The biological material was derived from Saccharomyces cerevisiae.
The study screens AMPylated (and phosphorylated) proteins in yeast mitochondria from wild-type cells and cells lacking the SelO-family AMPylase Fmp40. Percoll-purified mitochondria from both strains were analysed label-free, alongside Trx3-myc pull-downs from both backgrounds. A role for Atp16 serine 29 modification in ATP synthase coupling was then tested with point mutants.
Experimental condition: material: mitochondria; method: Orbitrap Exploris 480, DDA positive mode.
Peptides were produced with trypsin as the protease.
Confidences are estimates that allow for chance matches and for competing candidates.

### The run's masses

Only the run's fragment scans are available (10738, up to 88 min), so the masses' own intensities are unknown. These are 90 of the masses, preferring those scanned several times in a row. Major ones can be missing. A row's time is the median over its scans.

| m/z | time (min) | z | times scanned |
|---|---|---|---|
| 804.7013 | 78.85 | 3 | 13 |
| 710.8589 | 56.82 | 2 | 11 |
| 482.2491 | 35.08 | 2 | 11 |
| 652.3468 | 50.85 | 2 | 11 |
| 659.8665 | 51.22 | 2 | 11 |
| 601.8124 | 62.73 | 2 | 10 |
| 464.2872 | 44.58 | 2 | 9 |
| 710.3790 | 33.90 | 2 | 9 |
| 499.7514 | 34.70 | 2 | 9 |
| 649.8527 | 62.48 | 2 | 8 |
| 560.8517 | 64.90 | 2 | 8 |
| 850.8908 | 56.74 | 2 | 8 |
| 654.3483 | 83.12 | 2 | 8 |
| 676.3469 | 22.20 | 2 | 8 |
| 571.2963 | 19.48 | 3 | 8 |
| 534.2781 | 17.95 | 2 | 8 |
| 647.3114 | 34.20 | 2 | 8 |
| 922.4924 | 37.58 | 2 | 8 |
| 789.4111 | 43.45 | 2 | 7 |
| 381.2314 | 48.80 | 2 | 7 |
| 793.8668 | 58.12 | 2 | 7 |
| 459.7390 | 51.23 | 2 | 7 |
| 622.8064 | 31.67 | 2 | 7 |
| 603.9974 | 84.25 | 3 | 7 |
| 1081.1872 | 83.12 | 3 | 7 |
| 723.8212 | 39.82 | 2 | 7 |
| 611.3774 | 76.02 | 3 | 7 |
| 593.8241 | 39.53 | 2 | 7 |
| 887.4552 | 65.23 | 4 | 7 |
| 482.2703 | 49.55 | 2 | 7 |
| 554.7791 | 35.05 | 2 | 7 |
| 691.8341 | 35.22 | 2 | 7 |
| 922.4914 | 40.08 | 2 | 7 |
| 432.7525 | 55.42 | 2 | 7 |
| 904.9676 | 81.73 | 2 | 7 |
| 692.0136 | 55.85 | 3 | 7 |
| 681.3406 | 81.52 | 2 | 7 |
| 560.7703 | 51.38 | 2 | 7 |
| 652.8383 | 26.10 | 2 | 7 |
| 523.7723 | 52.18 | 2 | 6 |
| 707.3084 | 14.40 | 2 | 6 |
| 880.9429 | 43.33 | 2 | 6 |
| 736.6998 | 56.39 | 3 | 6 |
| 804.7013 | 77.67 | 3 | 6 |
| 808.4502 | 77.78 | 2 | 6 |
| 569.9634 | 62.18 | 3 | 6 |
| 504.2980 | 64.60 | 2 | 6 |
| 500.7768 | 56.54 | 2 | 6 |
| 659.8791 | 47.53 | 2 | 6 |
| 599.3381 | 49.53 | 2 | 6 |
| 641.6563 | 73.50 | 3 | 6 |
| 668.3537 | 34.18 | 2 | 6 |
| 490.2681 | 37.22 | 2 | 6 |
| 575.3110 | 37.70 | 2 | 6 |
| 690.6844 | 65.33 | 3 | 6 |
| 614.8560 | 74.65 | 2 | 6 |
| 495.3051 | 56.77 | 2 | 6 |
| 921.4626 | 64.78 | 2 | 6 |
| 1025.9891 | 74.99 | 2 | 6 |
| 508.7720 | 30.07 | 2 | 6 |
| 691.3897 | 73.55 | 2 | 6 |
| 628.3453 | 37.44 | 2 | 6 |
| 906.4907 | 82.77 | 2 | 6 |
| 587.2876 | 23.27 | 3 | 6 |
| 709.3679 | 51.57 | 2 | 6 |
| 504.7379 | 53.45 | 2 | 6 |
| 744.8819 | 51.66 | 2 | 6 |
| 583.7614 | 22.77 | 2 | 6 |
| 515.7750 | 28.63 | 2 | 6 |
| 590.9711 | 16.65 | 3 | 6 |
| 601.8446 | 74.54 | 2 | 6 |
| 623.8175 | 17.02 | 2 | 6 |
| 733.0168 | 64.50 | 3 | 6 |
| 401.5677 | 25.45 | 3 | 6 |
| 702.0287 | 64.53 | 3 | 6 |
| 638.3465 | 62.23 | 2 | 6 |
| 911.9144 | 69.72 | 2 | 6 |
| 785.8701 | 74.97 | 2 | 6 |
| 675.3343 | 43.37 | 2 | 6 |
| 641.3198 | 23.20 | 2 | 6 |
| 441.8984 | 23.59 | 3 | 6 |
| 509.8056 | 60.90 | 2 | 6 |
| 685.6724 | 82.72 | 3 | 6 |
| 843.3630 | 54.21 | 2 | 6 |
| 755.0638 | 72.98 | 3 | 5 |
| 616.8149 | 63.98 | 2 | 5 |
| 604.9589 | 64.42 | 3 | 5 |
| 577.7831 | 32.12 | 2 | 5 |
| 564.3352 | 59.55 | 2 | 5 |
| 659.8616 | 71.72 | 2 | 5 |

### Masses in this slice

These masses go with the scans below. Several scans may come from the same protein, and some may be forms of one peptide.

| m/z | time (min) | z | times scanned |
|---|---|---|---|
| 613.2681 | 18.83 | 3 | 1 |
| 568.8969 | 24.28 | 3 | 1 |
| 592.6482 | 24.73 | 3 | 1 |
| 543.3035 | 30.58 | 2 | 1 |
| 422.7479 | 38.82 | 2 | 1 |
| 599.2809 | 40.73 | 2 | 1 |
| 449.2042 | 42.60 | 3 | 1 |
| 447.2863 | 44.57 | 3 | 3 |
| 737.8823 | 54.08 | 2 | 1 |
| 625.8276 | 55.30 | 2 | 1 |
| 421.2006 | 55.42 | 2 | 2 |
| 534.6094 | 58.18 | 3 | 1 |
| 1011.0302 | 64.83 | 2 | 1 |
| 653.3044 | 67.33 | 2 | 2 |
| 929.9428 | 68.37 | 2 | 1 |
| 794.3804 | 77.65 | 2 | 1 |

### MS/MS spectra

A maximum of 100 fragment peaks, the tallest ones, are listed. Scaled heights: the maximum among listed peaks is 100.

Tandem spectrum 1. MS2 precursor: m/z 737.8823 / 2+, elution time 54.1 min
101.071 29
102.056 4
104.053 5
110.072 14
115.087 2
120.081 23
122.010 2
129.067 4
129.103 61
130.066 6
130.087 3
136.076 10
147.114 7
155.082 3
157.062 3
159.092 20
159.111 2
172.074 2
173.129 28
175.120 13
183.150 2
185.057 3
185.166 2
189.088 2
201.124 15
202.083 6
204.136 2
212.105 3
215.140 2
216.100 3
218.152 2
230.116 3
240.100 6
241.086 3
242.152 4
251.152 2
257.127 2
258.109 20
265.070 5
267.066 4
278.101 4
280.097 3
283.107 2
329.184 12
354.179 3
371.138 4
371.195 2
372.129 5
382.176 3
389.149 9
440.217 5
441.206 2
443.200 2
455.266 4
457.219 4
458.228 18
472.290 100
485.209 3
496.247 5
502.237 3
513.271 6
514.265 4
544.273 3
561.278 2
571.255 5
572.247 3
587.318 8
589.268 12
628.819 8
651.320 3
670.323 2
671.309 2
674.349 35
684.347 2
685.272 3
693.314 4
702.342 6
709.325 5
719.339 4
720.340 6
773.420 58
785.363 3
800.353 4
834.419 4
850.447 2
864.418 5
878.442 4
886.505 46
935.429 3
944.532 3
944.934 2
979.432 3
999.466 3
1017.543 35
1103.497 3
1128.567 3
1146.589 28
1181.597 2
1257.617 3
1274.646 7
Assignments: y1 175.12, y4 472.29, y5 587.32, y6 674.35, y7 773.42, y8 886.51, y9 1017.54, y10 1146.59, y11 1274.65, b2 201.12, b3 329.18, b4 458.23, b5 589.27, y4-NH3 455.27, y11-NH3 1257.62, y11-H2O^2 628.82, b4-H2O 440.22, b5-H2O 571.26, b5-NH3 572.25, b6-H2O 684.35, a2 173.13, internal QE-CO 230.12, internal QE-H2O 240.10, internal LQ 242.15, internal QE 258.11, internal QEM-H2O 371.14, internal LQE 371.20, internal QEM 389.15, internal LQEM 502.24, Imm-Q 101.07, Imm-E 102.06, Imm-M 104.05
Possible identities:
#1 SLQEMIVSDPSLR (confidence 99%)
From: Peptide chain release factor 1, mitochondrial (MRF1, P30775)

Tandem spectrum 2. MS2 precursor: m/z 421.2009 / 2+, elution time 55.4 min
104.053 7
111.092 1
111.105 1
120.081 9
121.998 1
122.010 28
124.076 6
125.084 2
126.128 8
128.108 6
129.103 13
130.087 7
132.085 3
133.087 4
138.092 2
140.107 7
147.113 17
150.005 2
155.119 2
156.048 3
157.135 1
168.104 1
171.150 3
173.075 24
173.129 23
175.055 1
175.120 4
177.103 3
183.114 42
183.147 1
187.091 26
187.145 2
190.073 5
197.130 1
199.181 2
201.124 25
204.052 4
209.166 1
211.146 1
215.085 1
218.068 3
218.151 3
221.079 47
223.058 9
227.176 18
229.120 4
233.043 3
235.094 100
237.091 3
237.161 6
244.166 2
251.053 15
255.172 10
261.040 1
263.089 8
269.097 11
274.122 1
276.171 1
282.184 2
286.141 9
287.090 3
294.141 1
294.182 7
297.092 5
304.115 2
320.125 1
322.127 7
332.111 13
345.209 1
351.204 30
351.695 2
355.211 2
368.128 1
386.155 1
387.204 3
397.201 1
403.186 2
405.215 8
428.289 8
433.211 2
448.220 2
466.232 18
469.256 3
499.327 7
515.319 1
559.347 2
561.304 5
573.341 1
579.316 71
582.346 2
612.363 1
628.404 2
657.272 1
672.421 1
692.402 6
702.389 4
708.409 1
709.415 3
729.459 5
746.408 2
Assignments: y1 147.11, y2 294.18, y3 351.20, y4 466.23, y5 579.32, y6 692.40, b2 263.09, y1-H2O 129.10, y1-NH3 130.09, y2-H2O 276.17, y4-H2O 448.22, y5-H2O 561.30, a1 122.01, a2 235.09, internal LDG 286.14, internal DGF 320.13, internal LDGF 433.21, Imm-F 120.08
Possible identities:
#1 C[+45.9877]ILDGFK (confidence 99%)
From: Protein SCM4 (SCM4, P32564)

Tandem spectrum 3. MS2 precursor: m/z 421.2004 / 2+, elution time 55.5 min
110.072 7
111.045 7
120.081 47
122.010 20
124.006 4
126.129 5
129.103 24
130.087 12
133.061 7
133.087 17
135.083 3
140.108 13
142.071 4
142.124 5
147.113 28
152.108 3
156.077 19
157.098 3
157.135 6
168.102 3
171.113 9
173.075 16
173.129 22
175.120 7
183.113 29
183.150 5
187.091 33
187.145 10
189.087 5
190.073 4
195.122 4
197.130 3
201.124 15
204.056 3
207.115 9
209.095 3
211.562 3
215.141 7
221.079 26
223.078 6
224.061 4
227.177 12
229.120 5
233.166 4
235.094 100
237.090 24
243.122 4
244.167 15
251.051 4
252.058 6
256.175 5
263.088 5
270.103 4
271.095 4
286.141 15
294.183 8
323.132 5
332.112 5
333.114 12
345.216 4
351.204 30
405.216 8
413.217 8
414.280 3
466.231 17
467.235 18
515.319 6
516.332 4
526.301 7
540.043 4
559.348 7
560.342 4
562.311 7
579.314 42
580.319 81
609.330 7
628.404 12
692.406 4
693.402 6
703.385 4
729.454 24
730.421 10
Same precursor as scan 2 and at about the same time. The peaks in common include that scan's b2, y1, y2, y3, y4, y5 and y6.
Assignments: y1 147.11, y2 294.18, y3 351.20, y4 466.23, y5 579.31, y6 692.41, b2 263.09, y1-H2O 129.10, y1-NH3 130.09, a1 122.01, a2 235.09, internal LDG 286.14, Imm-F 120.08
Possible identities:
#1 C[+45.9877]ILDGFK (confidence 99%)
From: Protein SCM4 (SCM4, P32564)

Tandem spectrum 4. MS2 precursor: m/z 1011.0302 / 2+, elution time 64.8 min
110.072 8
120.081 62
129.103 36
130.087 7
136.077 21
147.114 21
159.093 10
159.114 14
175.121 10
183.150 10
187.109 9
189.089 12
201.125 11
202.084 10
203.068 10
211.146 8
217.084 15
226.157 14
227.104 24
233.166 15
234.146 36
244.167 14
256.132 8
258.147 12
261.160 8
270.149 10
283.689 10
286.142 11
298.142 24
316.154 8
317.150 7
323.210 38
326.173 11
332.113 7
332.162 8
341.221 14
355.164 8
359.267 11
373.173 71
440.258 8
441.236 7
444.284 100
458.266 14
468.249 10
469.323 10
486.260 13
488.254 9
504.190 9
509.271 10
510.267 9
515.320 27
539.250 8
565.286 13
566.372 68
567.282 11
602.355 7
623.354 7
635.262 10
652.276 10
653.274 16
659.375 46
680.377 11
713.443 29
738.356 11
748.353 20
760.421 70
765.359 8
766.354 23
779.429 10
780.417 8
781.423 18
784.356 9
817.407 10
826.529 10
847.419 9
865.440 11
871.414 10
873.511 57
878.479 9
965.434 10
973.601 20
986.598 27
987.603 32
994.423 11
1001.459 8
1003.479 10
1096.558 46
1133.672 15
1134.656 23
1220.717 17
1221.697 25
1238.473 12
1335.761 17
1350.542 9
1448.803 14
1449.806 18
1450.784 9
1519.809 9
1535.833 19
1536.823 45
Assignments: y1 147.11, y2 234.15, y4 444.28, y5 515.32, y6 602.36, y7 659.38, y8 760.42, y9 873.51, y10 986.60, y11 1133.67, y12 1220.72, y14 1448.80, y15 1535.83, b2 203.07, b3 316.15, b4 373.17, b5 486.26, y1-H2O 129.10, y1-NH3 130.09, b3-H2O 298.14, b4-H2O 355.16, b5-H2O 468.25, b8-NH3 784.36, a5 458.27, internal SAP 256.13, internal SLG 258.15, internal TGSA 317.15, Imm-F 120.08, y10 iso1 987.60, y14 iso1 1449.81
Possible identities:
#1 DSLGLSNNSFIITGSAPISK (confidence 99%)
From: Long-chain-fatty-acid--CoA ligase 2 (FAA2, P39518)

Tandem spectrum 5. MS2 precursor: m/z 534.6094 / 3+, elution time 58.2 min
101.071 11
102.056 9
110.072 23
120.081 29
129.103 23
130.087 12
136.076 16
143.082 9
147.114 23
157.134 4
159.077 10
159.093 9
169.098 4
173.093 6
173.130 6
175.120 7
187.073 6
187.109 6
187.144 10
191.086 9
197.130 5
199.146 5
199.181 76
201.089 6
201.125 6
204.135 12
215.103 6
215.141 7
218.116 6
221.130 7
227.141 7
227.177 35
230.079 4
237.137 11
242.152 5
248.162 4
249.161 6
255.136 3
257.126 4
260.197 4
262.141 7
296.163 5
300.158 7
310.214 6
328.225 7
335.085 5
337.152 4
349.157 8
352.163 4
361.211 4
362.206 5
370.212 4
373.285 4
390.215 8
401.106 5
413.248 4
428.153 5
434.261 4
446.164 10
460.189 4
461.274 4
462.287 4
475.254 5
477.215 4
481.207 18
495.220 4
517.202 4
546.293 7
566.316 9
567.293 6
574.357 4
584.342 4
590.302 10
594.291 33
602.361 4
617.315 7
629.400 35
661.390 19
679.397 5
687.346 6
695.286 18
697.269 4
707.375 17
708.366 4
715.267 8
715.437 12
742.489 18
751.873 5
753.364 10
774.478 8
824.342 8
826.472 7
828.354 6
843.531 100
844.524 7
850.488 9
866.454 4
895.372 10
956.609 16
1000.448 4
Assignments: y1 147.11, y2 248.16, y3 362.21, y4 461.27, y5 574.36, y6 661.39, y7 774.48, b3 401.11, b7 715.27, b8 828.35, y1-H2O 129.10, y1-NH3 130.09, y3-NH3^2 173.09, Imm-H 110.07
Possible identities:
#1 C[+45.9877]HNIGSGILSLVNTK (confidence 90%)
From: Long-chain-fatty-acid--CoA ligase 2 (FAA2, P39518)
Likely co-fragmented peptide: IITIGAQLLK, 2+, precursor 535.35. Ions: b2 227.18, y2 260.20, b3 328.23, y3 373.29, y6 629.40, y7 742.49, y8 843.53

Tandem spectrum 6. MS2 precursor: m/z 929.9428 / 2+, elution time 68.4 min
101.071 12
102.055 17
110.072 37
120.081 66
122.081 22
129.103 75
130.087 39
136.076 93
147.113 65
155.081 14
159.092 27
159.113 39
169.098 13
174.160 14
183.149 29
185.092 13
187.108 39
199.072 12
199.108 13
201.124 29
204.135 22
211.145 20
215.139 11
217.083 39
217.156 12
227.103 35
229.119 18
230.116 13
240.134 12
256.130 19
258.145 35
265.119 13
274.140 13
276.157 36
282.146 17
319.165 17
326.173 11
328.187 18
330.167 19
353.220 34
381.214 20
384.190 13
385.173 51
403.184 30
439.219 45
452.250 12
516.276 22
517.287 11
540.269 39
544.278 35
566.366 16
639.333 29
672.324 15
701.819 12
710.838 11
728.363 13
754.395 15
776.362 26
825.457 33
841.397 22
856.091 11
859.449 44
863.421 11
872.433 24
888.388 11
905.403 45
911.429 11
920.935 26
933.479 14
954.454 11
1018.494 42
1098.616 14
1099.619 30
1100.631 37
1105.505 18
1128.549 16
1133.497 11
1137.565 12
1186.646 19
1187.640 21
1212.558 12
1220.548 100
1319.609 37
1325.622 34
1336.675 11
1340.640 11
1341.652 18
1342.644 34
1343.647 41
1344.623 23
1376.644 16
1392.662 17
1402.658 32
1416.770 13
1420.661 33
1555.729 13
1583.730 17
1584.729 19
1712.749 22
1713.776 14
Assignments: y1 147.11, y2 276.16, y3 439.22, y4 540.27, y5 639.33, y7 841.40, y10 1212.56, y14^2 872.43, b6 776.36, b7 905.40, b8 1018.49, b9 1105.51, b10 1220.55, b11 1319.61, b12 1420.66, b12^2 710.84, b13 1583.73, b14 1712.75, y1-H2O 129.10, y1-NH3 130.09, y2-H2O 258.15, y14-H2O^2 863.42, b7-NH3 888.39, b12-H2O 1402.66, a12 1392.66, a13 1555.73, precursor-H2O^2 920.94, internal EIS 330.17, internal SDVT 403.18, Imm-E 102.06, Imm-F 120.08, Imm-Y 136.08, b13 iso1 1584.73
Possible identities:
#1 DRDFLEEISDVTYEK (confidence 99%)
From: Glycerol kinase (GUT1, P32190)

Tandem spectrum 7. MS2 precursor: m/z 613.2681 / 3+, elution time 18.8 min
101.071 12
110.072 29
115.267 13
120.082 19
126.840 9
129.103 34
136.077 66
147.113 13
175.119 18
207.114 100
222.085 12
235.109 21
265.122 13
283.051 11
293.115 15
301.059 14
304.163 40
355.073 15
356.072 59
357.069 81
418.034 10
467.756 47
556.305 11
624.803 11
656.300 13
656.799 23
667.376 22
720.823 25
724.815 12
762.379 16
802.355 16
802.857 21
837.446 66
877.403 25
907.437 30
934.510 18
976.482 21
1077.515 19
Assignments: y1 175.12, y2 304.16, y6 762.38, y7 877.40, y8 976.48, y9 1077.52, y11^2 656.30, y12^2 720.82, y13^2 802.36, b2 235.11, a2 207.11, Imm-Q 101.07, Imm-F 120.08, Imm-Y 136.08, y13^2 iso1 802.86
Possible identities:
#1 SFYESM[+15.9949]TVDQSKDER (confidence 99%)
From: Glutathione transferase 3 (GTT3, P39996)

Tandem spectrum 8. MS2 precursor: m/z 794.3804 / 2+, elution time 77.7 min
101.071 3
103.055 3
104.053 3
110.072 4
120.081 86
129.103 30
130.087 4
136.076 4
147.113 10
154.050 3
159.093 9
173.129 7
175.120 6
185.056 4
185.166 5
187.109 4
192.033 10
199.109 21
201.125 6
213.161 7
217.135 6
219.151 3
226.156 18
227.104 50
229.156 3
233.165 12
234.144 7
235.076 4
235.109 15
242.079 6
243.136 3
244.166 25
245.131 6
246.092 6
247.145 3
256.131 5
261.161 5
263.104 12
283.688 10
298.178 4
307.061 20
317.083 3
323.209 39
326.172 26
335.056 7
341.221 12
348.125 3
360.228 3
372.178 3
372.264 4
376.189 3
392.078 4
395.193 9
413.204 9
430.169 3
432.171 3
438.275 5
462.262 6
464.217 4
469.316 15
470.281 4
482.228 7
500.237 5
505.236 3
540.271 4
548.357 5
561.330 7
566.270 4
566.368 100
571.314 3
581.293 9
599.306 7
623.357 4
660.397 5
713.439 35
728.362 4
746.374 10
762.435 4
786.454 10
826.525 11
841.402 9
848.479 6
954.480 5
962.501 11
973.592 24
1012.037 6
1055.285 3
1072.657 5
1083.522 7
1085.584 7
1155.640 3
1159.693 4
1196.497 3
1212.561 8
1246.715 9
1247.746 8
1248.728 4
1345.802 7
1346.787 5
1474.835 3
Relative to scan 6, this peptide measures about 271.12 Da lighter. Recurring here: that scan's y1, y4, y7 and y10. Moved by the same mass: scan 6's b6 to 505.24 (b4 here).
Assignments: y1 147.11, y4 540.27, y7 841.40, y8 954.48, y9 1083.52, y10 1212.56, b2 263.10, b3 376.19, b4 505.24, y1-H2O 129.10, y1-NH3 130.09, y12-NH3^2 728.36, a2 235.11, Imm-F 120.08, Imm-Y 136.08
Possible identities:
#1 DFLEEISDVTYEK (confidence 90%)
From: Glycerol kinase (GUT1, P32190)

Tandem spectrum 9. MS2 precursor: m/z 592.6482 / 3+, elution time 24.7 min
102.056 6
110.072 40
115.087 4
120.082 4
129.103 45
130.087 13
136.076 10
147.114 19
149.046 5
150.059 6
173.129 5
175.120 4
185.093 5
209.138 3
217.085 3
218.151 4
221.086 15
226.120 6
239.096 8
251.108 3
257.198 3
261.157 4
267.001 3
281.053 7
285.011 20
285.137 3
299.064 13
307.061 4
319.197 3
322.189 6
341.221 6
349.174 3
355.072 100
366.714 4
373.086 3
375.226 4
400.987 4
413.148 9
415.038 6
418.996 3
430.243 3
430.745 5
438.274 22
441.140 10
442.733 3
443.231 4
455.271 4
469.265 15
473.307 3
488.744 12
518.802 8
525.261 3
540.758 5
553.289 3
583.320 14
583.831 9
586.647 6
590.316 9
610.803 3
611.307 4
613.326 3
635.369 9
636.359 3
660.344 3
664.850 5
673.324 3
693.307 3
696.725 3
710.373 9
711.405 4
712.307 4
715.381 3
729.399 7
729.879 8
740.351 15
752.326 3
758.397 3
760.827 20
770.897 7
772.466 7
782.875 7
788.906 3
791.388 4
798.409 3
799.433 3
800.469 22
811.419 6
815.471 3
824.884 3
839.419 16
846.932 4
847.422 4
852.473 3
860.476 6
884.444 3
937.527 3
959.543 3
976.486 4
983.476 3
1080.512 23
Assignments: -
Possible identities: unassigned

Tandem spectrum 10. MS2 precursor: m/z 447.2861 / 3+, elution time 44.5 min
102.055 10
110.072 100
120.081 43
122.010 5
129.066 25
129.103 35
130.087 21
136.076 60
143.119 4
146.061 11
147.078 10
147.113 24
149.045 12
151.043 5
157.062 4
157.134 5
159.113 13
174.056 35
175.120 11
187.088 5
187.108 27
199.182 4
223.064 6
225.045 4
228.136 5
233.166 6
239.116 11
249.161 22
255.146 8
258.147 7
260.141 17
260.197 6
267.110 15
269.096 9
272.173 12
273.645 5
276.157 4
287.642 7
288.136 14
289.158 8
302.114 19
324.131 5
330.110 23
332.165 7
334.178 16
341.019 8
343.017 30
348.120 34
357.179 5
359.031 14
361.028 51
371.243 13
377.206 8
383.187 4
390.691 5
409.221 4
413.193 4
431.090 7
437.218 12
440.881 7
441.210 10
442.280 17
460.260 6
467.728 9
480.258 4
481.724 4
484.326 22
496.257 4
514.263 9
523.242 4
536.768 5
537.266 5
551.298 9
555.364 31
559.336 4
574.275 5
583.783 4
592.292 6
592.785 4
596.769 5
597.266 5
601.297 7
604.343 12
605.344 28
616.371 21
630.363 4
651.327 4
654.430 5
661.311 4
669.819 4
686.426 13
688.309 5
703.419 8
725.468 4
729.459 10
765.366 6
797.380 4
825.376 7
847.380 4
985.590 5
Assignments: y1 175.12, y2 272.17, y3 371.24, y4 484.33, y5 555.36, y6 654.43, y7 725.47, y9 985.59, b6 686.43, y2-NH3 255.15, a2 199.18, Imm-Y 136.08
Possible identities:
#1 ILKPYAVALVPR (confidence 99%)
From: Long-chain-fatty-acid--CoA ligase 2 (FAA2, P39518)

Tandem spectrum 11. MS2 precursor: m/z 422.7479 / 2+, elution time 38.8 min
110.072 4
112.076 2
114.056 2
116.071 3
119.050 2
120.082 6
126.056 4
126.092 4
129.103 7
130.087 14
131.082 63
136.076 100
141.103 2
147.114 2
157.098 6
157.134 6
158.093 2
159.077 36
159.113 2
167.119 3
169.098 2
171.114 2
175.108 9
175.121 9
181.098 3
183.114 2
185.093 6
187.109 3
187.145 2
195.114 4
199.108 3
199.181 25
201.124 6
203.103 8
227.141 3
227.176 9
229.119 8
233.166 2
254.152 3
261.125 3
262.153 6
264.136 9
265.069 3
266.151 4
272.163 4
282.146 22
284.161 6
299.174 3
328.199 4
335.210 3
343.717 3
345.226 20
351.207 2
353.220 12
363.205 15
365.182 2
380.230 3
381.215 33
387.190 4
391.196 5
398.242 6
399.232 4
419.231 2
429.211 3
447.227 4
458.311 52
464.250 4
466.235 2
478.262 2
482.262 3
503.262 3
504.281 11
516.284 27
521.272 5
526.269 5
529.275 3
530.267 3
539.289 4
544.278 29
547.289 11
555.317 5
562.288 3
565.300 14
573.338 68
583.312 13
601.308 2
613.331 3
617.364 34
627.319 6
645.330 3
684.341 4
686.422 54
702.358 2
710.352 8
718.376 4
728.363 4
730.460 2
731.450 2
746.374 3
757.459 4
Assignments: y1 175.12, y3 345.23, y4 458.31, y5 573.34, y6 686.42, y6^2 343.72, y7 757.46, b2 159.08, b3 272.16, b4 387.19, y1-NH3 158.09, y3-NH3 328.20, b3-H2O 254.15, b5-H2O 482.26, b6-H2O 539.29, a2 131.08
Possible identities:
#1 SALDIGIR (confidence 99%)
From: Long-chain-fatty-acid--CoA ligase 2 (FAA2, P39518)

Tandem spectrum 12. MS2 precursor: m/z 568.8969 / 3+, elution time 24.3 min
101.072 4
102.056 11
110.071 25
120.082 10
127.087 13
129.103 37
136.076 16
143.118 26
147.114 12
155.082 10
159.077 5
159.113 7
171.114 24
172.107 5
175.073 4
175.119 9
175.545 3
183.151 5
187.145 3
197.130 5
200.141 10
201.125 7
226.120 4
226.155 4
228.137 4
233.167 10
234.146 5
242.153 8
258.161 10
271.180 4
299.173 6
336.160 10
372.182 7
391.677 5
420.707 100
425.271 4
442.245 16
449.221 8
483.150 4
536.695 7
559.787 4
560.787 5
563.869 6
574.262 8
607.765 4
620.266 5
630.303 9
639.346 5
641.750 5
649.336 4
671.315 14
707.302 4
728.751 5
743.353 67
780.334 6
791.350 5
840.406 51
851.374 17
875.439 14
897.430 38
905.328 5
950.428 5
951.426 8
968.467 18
Assignments: y1 175.12, y4 574.26, y5 671.32, y5^2 336.16, y10^2 641.75, b2 159.08, b8 905.33, y2-NH3 271.18, y6-H2O^2 391.68, Imm-E 102.06, Imm-H 110.07, Imm-Y 136.08
Possible identities:
#1 TGTYHDDDEPC[+45.9877]HLR (confidence 90%)
From: Probable electron transfer flavoprotein-ubiquinone oxidoreductase, mitochondrial (CIR2, Q08822)

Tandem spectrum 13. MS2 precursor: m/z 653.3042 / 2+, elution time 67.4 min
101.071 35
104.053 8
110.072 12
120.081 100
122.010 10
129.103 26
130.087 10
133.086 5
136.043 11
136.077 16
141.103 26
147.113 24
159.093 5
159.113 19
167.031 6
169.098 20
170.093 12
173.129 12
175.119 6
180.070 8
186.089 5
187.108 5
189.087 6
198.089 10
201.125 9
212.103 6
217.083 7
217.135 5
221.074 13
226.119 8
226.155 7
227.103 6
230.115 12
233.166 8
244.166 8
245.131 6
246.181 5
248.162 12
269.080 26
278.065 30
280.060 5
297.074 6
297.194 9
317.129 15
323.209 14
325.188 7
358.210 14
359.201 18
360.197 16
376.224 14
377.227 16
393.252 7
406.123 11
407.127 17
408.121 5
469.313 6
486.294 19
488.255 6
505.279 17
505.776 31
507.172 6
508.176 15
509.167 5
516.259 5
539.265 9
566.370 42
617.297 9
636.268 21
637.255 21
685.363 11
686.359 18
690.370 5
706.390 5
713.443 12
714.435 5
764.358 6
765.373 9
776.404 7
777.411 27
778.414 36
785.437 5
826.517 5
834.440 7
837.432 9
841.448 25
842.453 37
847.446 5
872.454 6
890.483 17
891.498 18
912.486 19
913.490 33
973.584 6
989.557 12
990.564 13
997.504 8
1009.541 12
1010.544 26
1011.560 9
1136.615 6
Assignments: y1 147.11, y2 246.18, y3 393.25, y5 685.36, y7 841.45, y8 912.49, y9 1009.54, y9^2 505.28, b2 297.07, y1-H2O 129.10, y1-NH3 130.09, y3-NH3 376.22, a2 269.08, internal PAG 226.12, internal PAGV 325.19, internal PAGVY 488.26, internal PAGVYE 617.30, Imm-F 120.08, Imm-Y 136.08
Possible identities:
#1 FC[+45.9877]PAGVYEFVK (confidence 99%)
From: Probable electron transfer flavoprotein-ubiquinone oxidoreductase, mitochondrial (CIR2, Q08822)

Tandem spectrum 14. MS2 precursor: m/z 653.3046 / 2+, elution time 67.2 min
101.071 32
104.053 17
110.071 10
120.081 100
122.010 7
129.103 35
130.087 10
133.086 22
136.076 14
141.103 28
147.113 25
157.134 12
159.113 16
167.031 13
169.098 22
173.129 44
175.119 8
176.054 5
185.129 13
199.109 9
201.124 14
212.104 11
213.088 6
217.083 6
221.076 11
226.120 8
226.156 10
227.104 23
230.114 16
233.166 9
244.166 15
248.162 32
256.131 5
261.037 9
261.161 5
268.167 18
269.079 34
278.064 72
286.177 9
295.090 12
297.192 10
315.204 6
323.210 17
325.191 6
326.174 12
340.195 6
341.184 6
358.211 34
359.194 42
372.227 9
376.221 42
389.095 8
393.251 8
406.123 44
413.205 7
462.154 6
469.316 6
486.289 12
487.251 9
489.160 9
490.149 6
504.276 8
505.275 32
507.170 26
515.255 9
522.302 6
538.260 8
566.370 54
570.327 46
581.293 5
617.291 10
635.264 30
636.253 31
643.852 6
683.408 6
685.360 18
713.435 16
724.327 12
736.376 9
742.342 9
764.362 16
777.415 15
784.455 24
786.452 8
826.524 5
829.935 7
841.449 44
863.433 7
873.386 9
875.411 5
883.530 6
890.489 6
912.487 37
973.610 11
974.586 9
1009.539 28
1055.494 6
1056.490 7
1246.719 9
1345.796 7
Same precursor as scan 13 and at about the same time. The peaks in common include that scan's y1, y3, y5, y7, y8, y9 and y9^2.
Assignments: y1 147.11, y3 393.25, y5 685.36, y7 841.45, y8 912.49, y9 1009.54, y9^2 505.28, y1-H2O 129.10, y1-NH3 130.09, y3-NH3 376.22, a2 269.08, internal PAG 226.12, internal PAGV 325.19, Imm-F 120.08, Imm-Y 136.08
Possible identities:
#1 FC[+45.9877]PAGVYEFVK (confidence 99%)
From: Probable electron transfer flavoprotein-ubiquinone oxidoreductase, mitochondrial (CIR2, Q08822)

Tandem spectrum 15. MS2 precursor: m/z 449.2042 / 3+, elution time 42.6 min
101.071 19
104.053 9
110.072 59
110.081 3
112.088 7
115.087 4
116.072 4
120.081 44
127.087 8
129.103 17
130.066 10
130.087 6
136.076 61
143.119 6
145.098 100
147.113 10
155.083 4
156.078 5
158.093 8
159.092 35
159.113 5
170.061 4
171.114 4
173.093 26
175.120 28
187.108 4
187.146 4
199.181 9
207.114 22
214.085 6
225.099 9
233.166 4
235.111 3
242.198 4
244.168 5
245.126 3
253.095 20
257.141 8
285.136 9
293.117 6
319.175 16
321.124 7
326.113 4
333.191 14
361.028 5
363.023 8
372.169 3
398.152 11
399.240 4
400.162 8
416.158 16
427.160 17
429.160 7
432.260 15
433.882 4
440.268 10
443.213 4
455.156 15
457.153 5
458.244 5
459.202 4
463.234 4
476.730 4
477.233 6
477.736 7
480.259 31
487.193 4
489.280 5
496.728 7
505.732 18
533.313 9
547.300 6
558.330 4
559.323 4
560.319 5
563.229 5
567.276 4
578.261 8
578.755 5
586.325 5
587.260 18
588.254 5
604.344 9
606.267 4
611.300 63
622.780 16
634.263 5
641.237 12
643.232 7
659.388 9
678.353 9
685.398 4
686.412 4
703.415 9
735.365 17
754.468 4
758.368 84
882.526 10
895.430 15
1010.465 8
Assignments: y1 175.12, y3 333.19, y4 480.26, y5 611.30, y6 758.37, y7 895.43, y8 1010.47, y8^2 505.73, y9^2 587.26, y10^2 622.78, b2 173.09, y1-NH3 158.09, y4-NH3 463.23, y8-H2O^2 496.73, y9-H2O^2 578.26, y9-NH3^2 578.76, b2-H2O 155.08, a2 145.10, internal AY-CO 207.11, internal DH-CO 225.10, internal AY 235.11, internal DH 253.10, internal HF-CO 257.14, internal HF 285.14, internal DHF 400.16, internal YDH 416.16, internal AYDH 487.19, internal YDHF 563.23, Imm-M 104.05, Imm-H 110.07, Imm-R-NH3 112.09, Imm-F 120.08, Imm-Y 136.08
Possible identities:
#1 TAYDHFMFSAR (confidence 99%)
From: Long-chain-fatty-acid--CoA ligase 2 (FAA2, P39518)

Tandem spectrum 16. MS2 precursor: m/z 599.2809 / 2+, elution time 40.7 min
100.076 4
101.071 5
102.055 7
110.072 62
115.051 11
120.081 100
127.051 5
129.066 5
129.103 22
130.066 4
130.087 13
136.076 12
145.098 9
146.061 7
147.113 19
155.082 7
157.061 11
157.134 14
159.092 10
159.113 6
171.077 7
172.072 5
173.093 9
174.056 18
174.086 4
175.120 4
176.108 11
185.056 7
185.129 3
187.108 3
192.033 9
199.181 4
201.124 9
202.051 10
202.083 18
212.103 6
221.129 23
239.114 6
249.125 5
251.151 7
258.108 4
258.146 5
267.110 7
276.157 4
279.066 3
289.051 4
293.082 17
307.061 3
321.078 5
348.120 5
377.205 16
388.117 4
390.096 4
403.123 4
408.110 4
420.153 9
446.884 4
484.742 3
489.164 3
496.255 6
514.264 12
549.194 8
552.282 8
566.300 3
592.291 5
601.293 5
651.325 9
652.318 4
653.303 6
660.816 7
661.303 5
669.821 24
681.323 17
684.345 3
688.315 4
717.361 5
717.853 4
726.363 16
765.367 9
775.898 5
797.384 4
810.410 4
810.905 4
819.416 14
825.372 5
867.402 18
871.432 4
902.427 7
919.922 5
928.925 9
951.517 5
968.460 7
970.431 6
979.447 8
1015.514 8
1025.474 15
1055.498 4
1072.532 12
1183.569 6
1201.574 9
Assignments: y1 175.12, y4 552.28, y5 681.32, y6 867.40, y7 968.46, y8 1025.47, b2 173.09, b2-H2O 155.08, b3-H2O 212.10, a2 145.10, Imm-E 102.06, Imm-F 120.08, Imm-W 159.09
Possible identities:
#1 ATGTWEETFR (confidence 99%)
From: Long-chain-fatty-acid--CoA ligase 2 (FAA2, P39518)

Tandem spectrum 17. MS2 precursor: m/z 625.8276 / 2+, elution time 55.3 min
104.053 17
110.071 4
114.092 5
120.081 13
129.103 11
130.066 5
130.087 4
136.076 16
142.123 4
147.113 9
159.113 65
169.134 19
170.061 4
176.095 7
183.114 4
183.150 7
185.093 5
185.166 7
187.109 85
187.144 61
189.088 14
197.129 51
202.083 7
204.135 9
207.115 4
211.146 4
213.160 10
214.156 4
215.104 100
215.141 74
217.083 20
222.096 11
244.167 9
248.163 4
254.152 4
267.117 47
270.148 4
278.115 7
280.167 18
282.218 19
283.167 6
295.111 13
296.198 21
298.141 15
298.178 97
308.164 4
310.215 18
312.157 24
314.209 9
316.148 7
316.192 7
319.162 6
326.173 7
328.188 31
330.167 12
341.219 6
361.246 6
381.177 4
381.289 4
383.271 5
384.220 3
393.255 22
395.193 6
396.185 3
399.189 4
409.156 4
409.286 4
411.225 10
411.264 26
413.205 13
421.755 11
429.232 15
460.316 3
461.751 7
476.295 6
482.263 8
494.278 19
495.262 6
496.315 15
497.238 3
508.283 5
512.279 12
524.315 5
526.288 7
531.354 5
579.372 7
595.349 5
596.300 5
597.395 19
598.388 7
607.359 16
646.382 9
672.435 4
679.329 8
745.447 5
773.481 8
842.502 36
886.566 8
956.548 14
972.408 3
Assignments: y1 147.11, y2 248.16, y3 361.25, y4 460.32, y5 531.35, y6 646.38, y7 745.45, y8 842.50, y8^2 421.76, y9 956.55, b2 295.11, b3 409.16, y1-H2O 129.10, y1-NH3 130.09, a2 267.12, Imm-M 104.05, Imm-Y 136.08
Possible identities:
#1 MYNPVDAVLTK (confidence 90%)
From: Lysophospholipid acyltransferase (ALE1, Q08548)

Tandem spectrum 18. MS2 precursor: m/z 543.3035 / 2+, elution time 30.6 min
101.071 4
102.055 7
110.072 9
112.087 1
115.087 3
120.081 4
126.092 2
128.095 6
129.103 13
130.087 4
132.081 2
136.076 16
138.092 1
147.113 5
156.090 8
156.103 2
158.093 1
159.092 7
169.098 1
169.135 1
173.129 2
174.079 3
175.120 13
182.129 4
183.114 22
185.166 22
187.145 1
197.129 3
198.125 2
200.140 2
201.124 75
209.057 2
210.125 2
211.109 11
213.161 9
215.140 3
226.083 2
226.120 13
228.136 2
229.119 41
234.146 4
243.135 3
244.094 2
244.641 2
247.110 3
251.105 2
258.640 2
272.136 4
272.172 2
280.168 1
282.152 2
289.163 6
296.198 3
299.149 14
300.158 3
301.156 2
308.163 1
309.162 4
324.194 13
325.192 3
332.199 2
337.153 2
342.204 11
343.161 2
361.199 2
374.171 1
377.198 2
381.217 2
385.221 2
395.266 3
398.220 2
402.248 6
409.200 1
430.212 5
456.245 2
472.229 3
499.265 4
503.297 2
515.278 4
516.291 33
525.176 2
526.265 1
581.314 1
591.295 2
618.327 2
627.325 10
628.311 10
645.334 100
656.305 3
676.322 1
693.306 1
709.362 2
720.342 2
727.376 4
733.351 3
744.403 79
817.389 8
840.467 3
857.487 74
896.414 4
Assignments: y1 175.12, y2 289.16, y3 402.25, y4 516.29, y5 645.33, y6 744.40, y7 857.49, b2 229.12, b3 342.20, y1-NH3 158.09, y2-NH3 272.14, y3-NH3 385.22, y4-NH3 499.27, y5-H2O 627.33, y5-NH3 628.31, y6-NH3 727.38, y7-NH3 840.47, b2-H2O 211.11, b3-H2O 324.19, a1 102.06, a2 201.12, internal VL-CO 185.17, internal NL-CO 200.14, internal VL 213.16, internal EN-H2O 226.08, internal NL 228.14, internal EN 244.09, internal VEN 343.16, internal LVEN 456.25, Imm-R-NH3 112.09
Possible identities:
#1 EVLVENLNR (confidence 99%)
From: Long-chain-fatty-acid--CoA ligase 2 (FAA2, P39518)

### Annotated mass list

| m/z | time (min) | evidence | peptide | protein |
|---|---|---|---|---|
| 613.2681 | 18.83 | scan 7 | SFYESM[+15.9949]TVDQSKDER | GTT3 |
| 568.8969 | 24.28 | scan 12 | TGTYHDDDEPC[+45.9877]HLR | CIR2 |
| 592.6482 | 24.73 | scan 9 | unknown | - |
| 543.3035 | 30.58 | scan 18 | EVLVENLNR | FAA2 |
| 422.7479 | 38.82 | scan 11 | SALDIGIR | FAA2 |
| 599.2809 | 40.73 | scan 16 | ATGTWEETFR | FAA2 |
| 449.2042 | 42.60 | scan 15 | TAYDHFMFSAR | FAA2 |
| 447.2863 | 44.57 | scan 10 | ILKPYAVALVPR | FAA2 |
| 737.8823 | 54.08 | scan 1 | SLQEMIVSDPSLR | MRF1 |
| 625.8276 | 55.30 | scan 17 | MYNPVDAVLTK | ALE1 |
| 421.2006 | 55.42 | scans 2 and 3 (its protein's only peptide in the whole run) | C[+45.9877]ILDGFK | SCM4 (rests on one peptide) |
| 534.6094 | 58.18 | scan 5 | C[+45.9877]HNIGSGILSLVNTK | FAA2 |
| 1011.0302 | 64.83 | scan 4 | DSLGLSNNSFIITGSAPISK | FAA2 |
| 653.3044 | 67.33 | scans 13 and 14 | FC[+45.9877]PAGVYEFVK | CIR2 |
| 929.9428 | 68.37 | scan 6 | DRDFLEEISDVTYEK | GUT1 |
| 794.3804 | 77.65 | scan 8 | DFLEEISDVTYEK | GUT1 |

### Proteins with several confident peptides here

- Scans 4, 5, 10, 11, 15, 16 and 18: 7 peptides of Long-chain-fatty-acid--CoA ligase 2 (FAA2, P39518). These scans cover residues 94-104, 120-129, 140-154, 383-394, 454-473, 481-488 and 660-668 of its 744 residues.
- Scans 6 and 8: 2 peptides of Glycerol kinase (GUT1, P32190). These scans cover residues 559-573 of its 709 residues.
- Scans 12, 13 and 14: 2 peptides of Probable electron transfer flavoprotein-ubiquinone oxidoreductase, mitochondrial (CIR2, Q08822). These scans cover residues 536-549 and 573-583 of its 631 residues.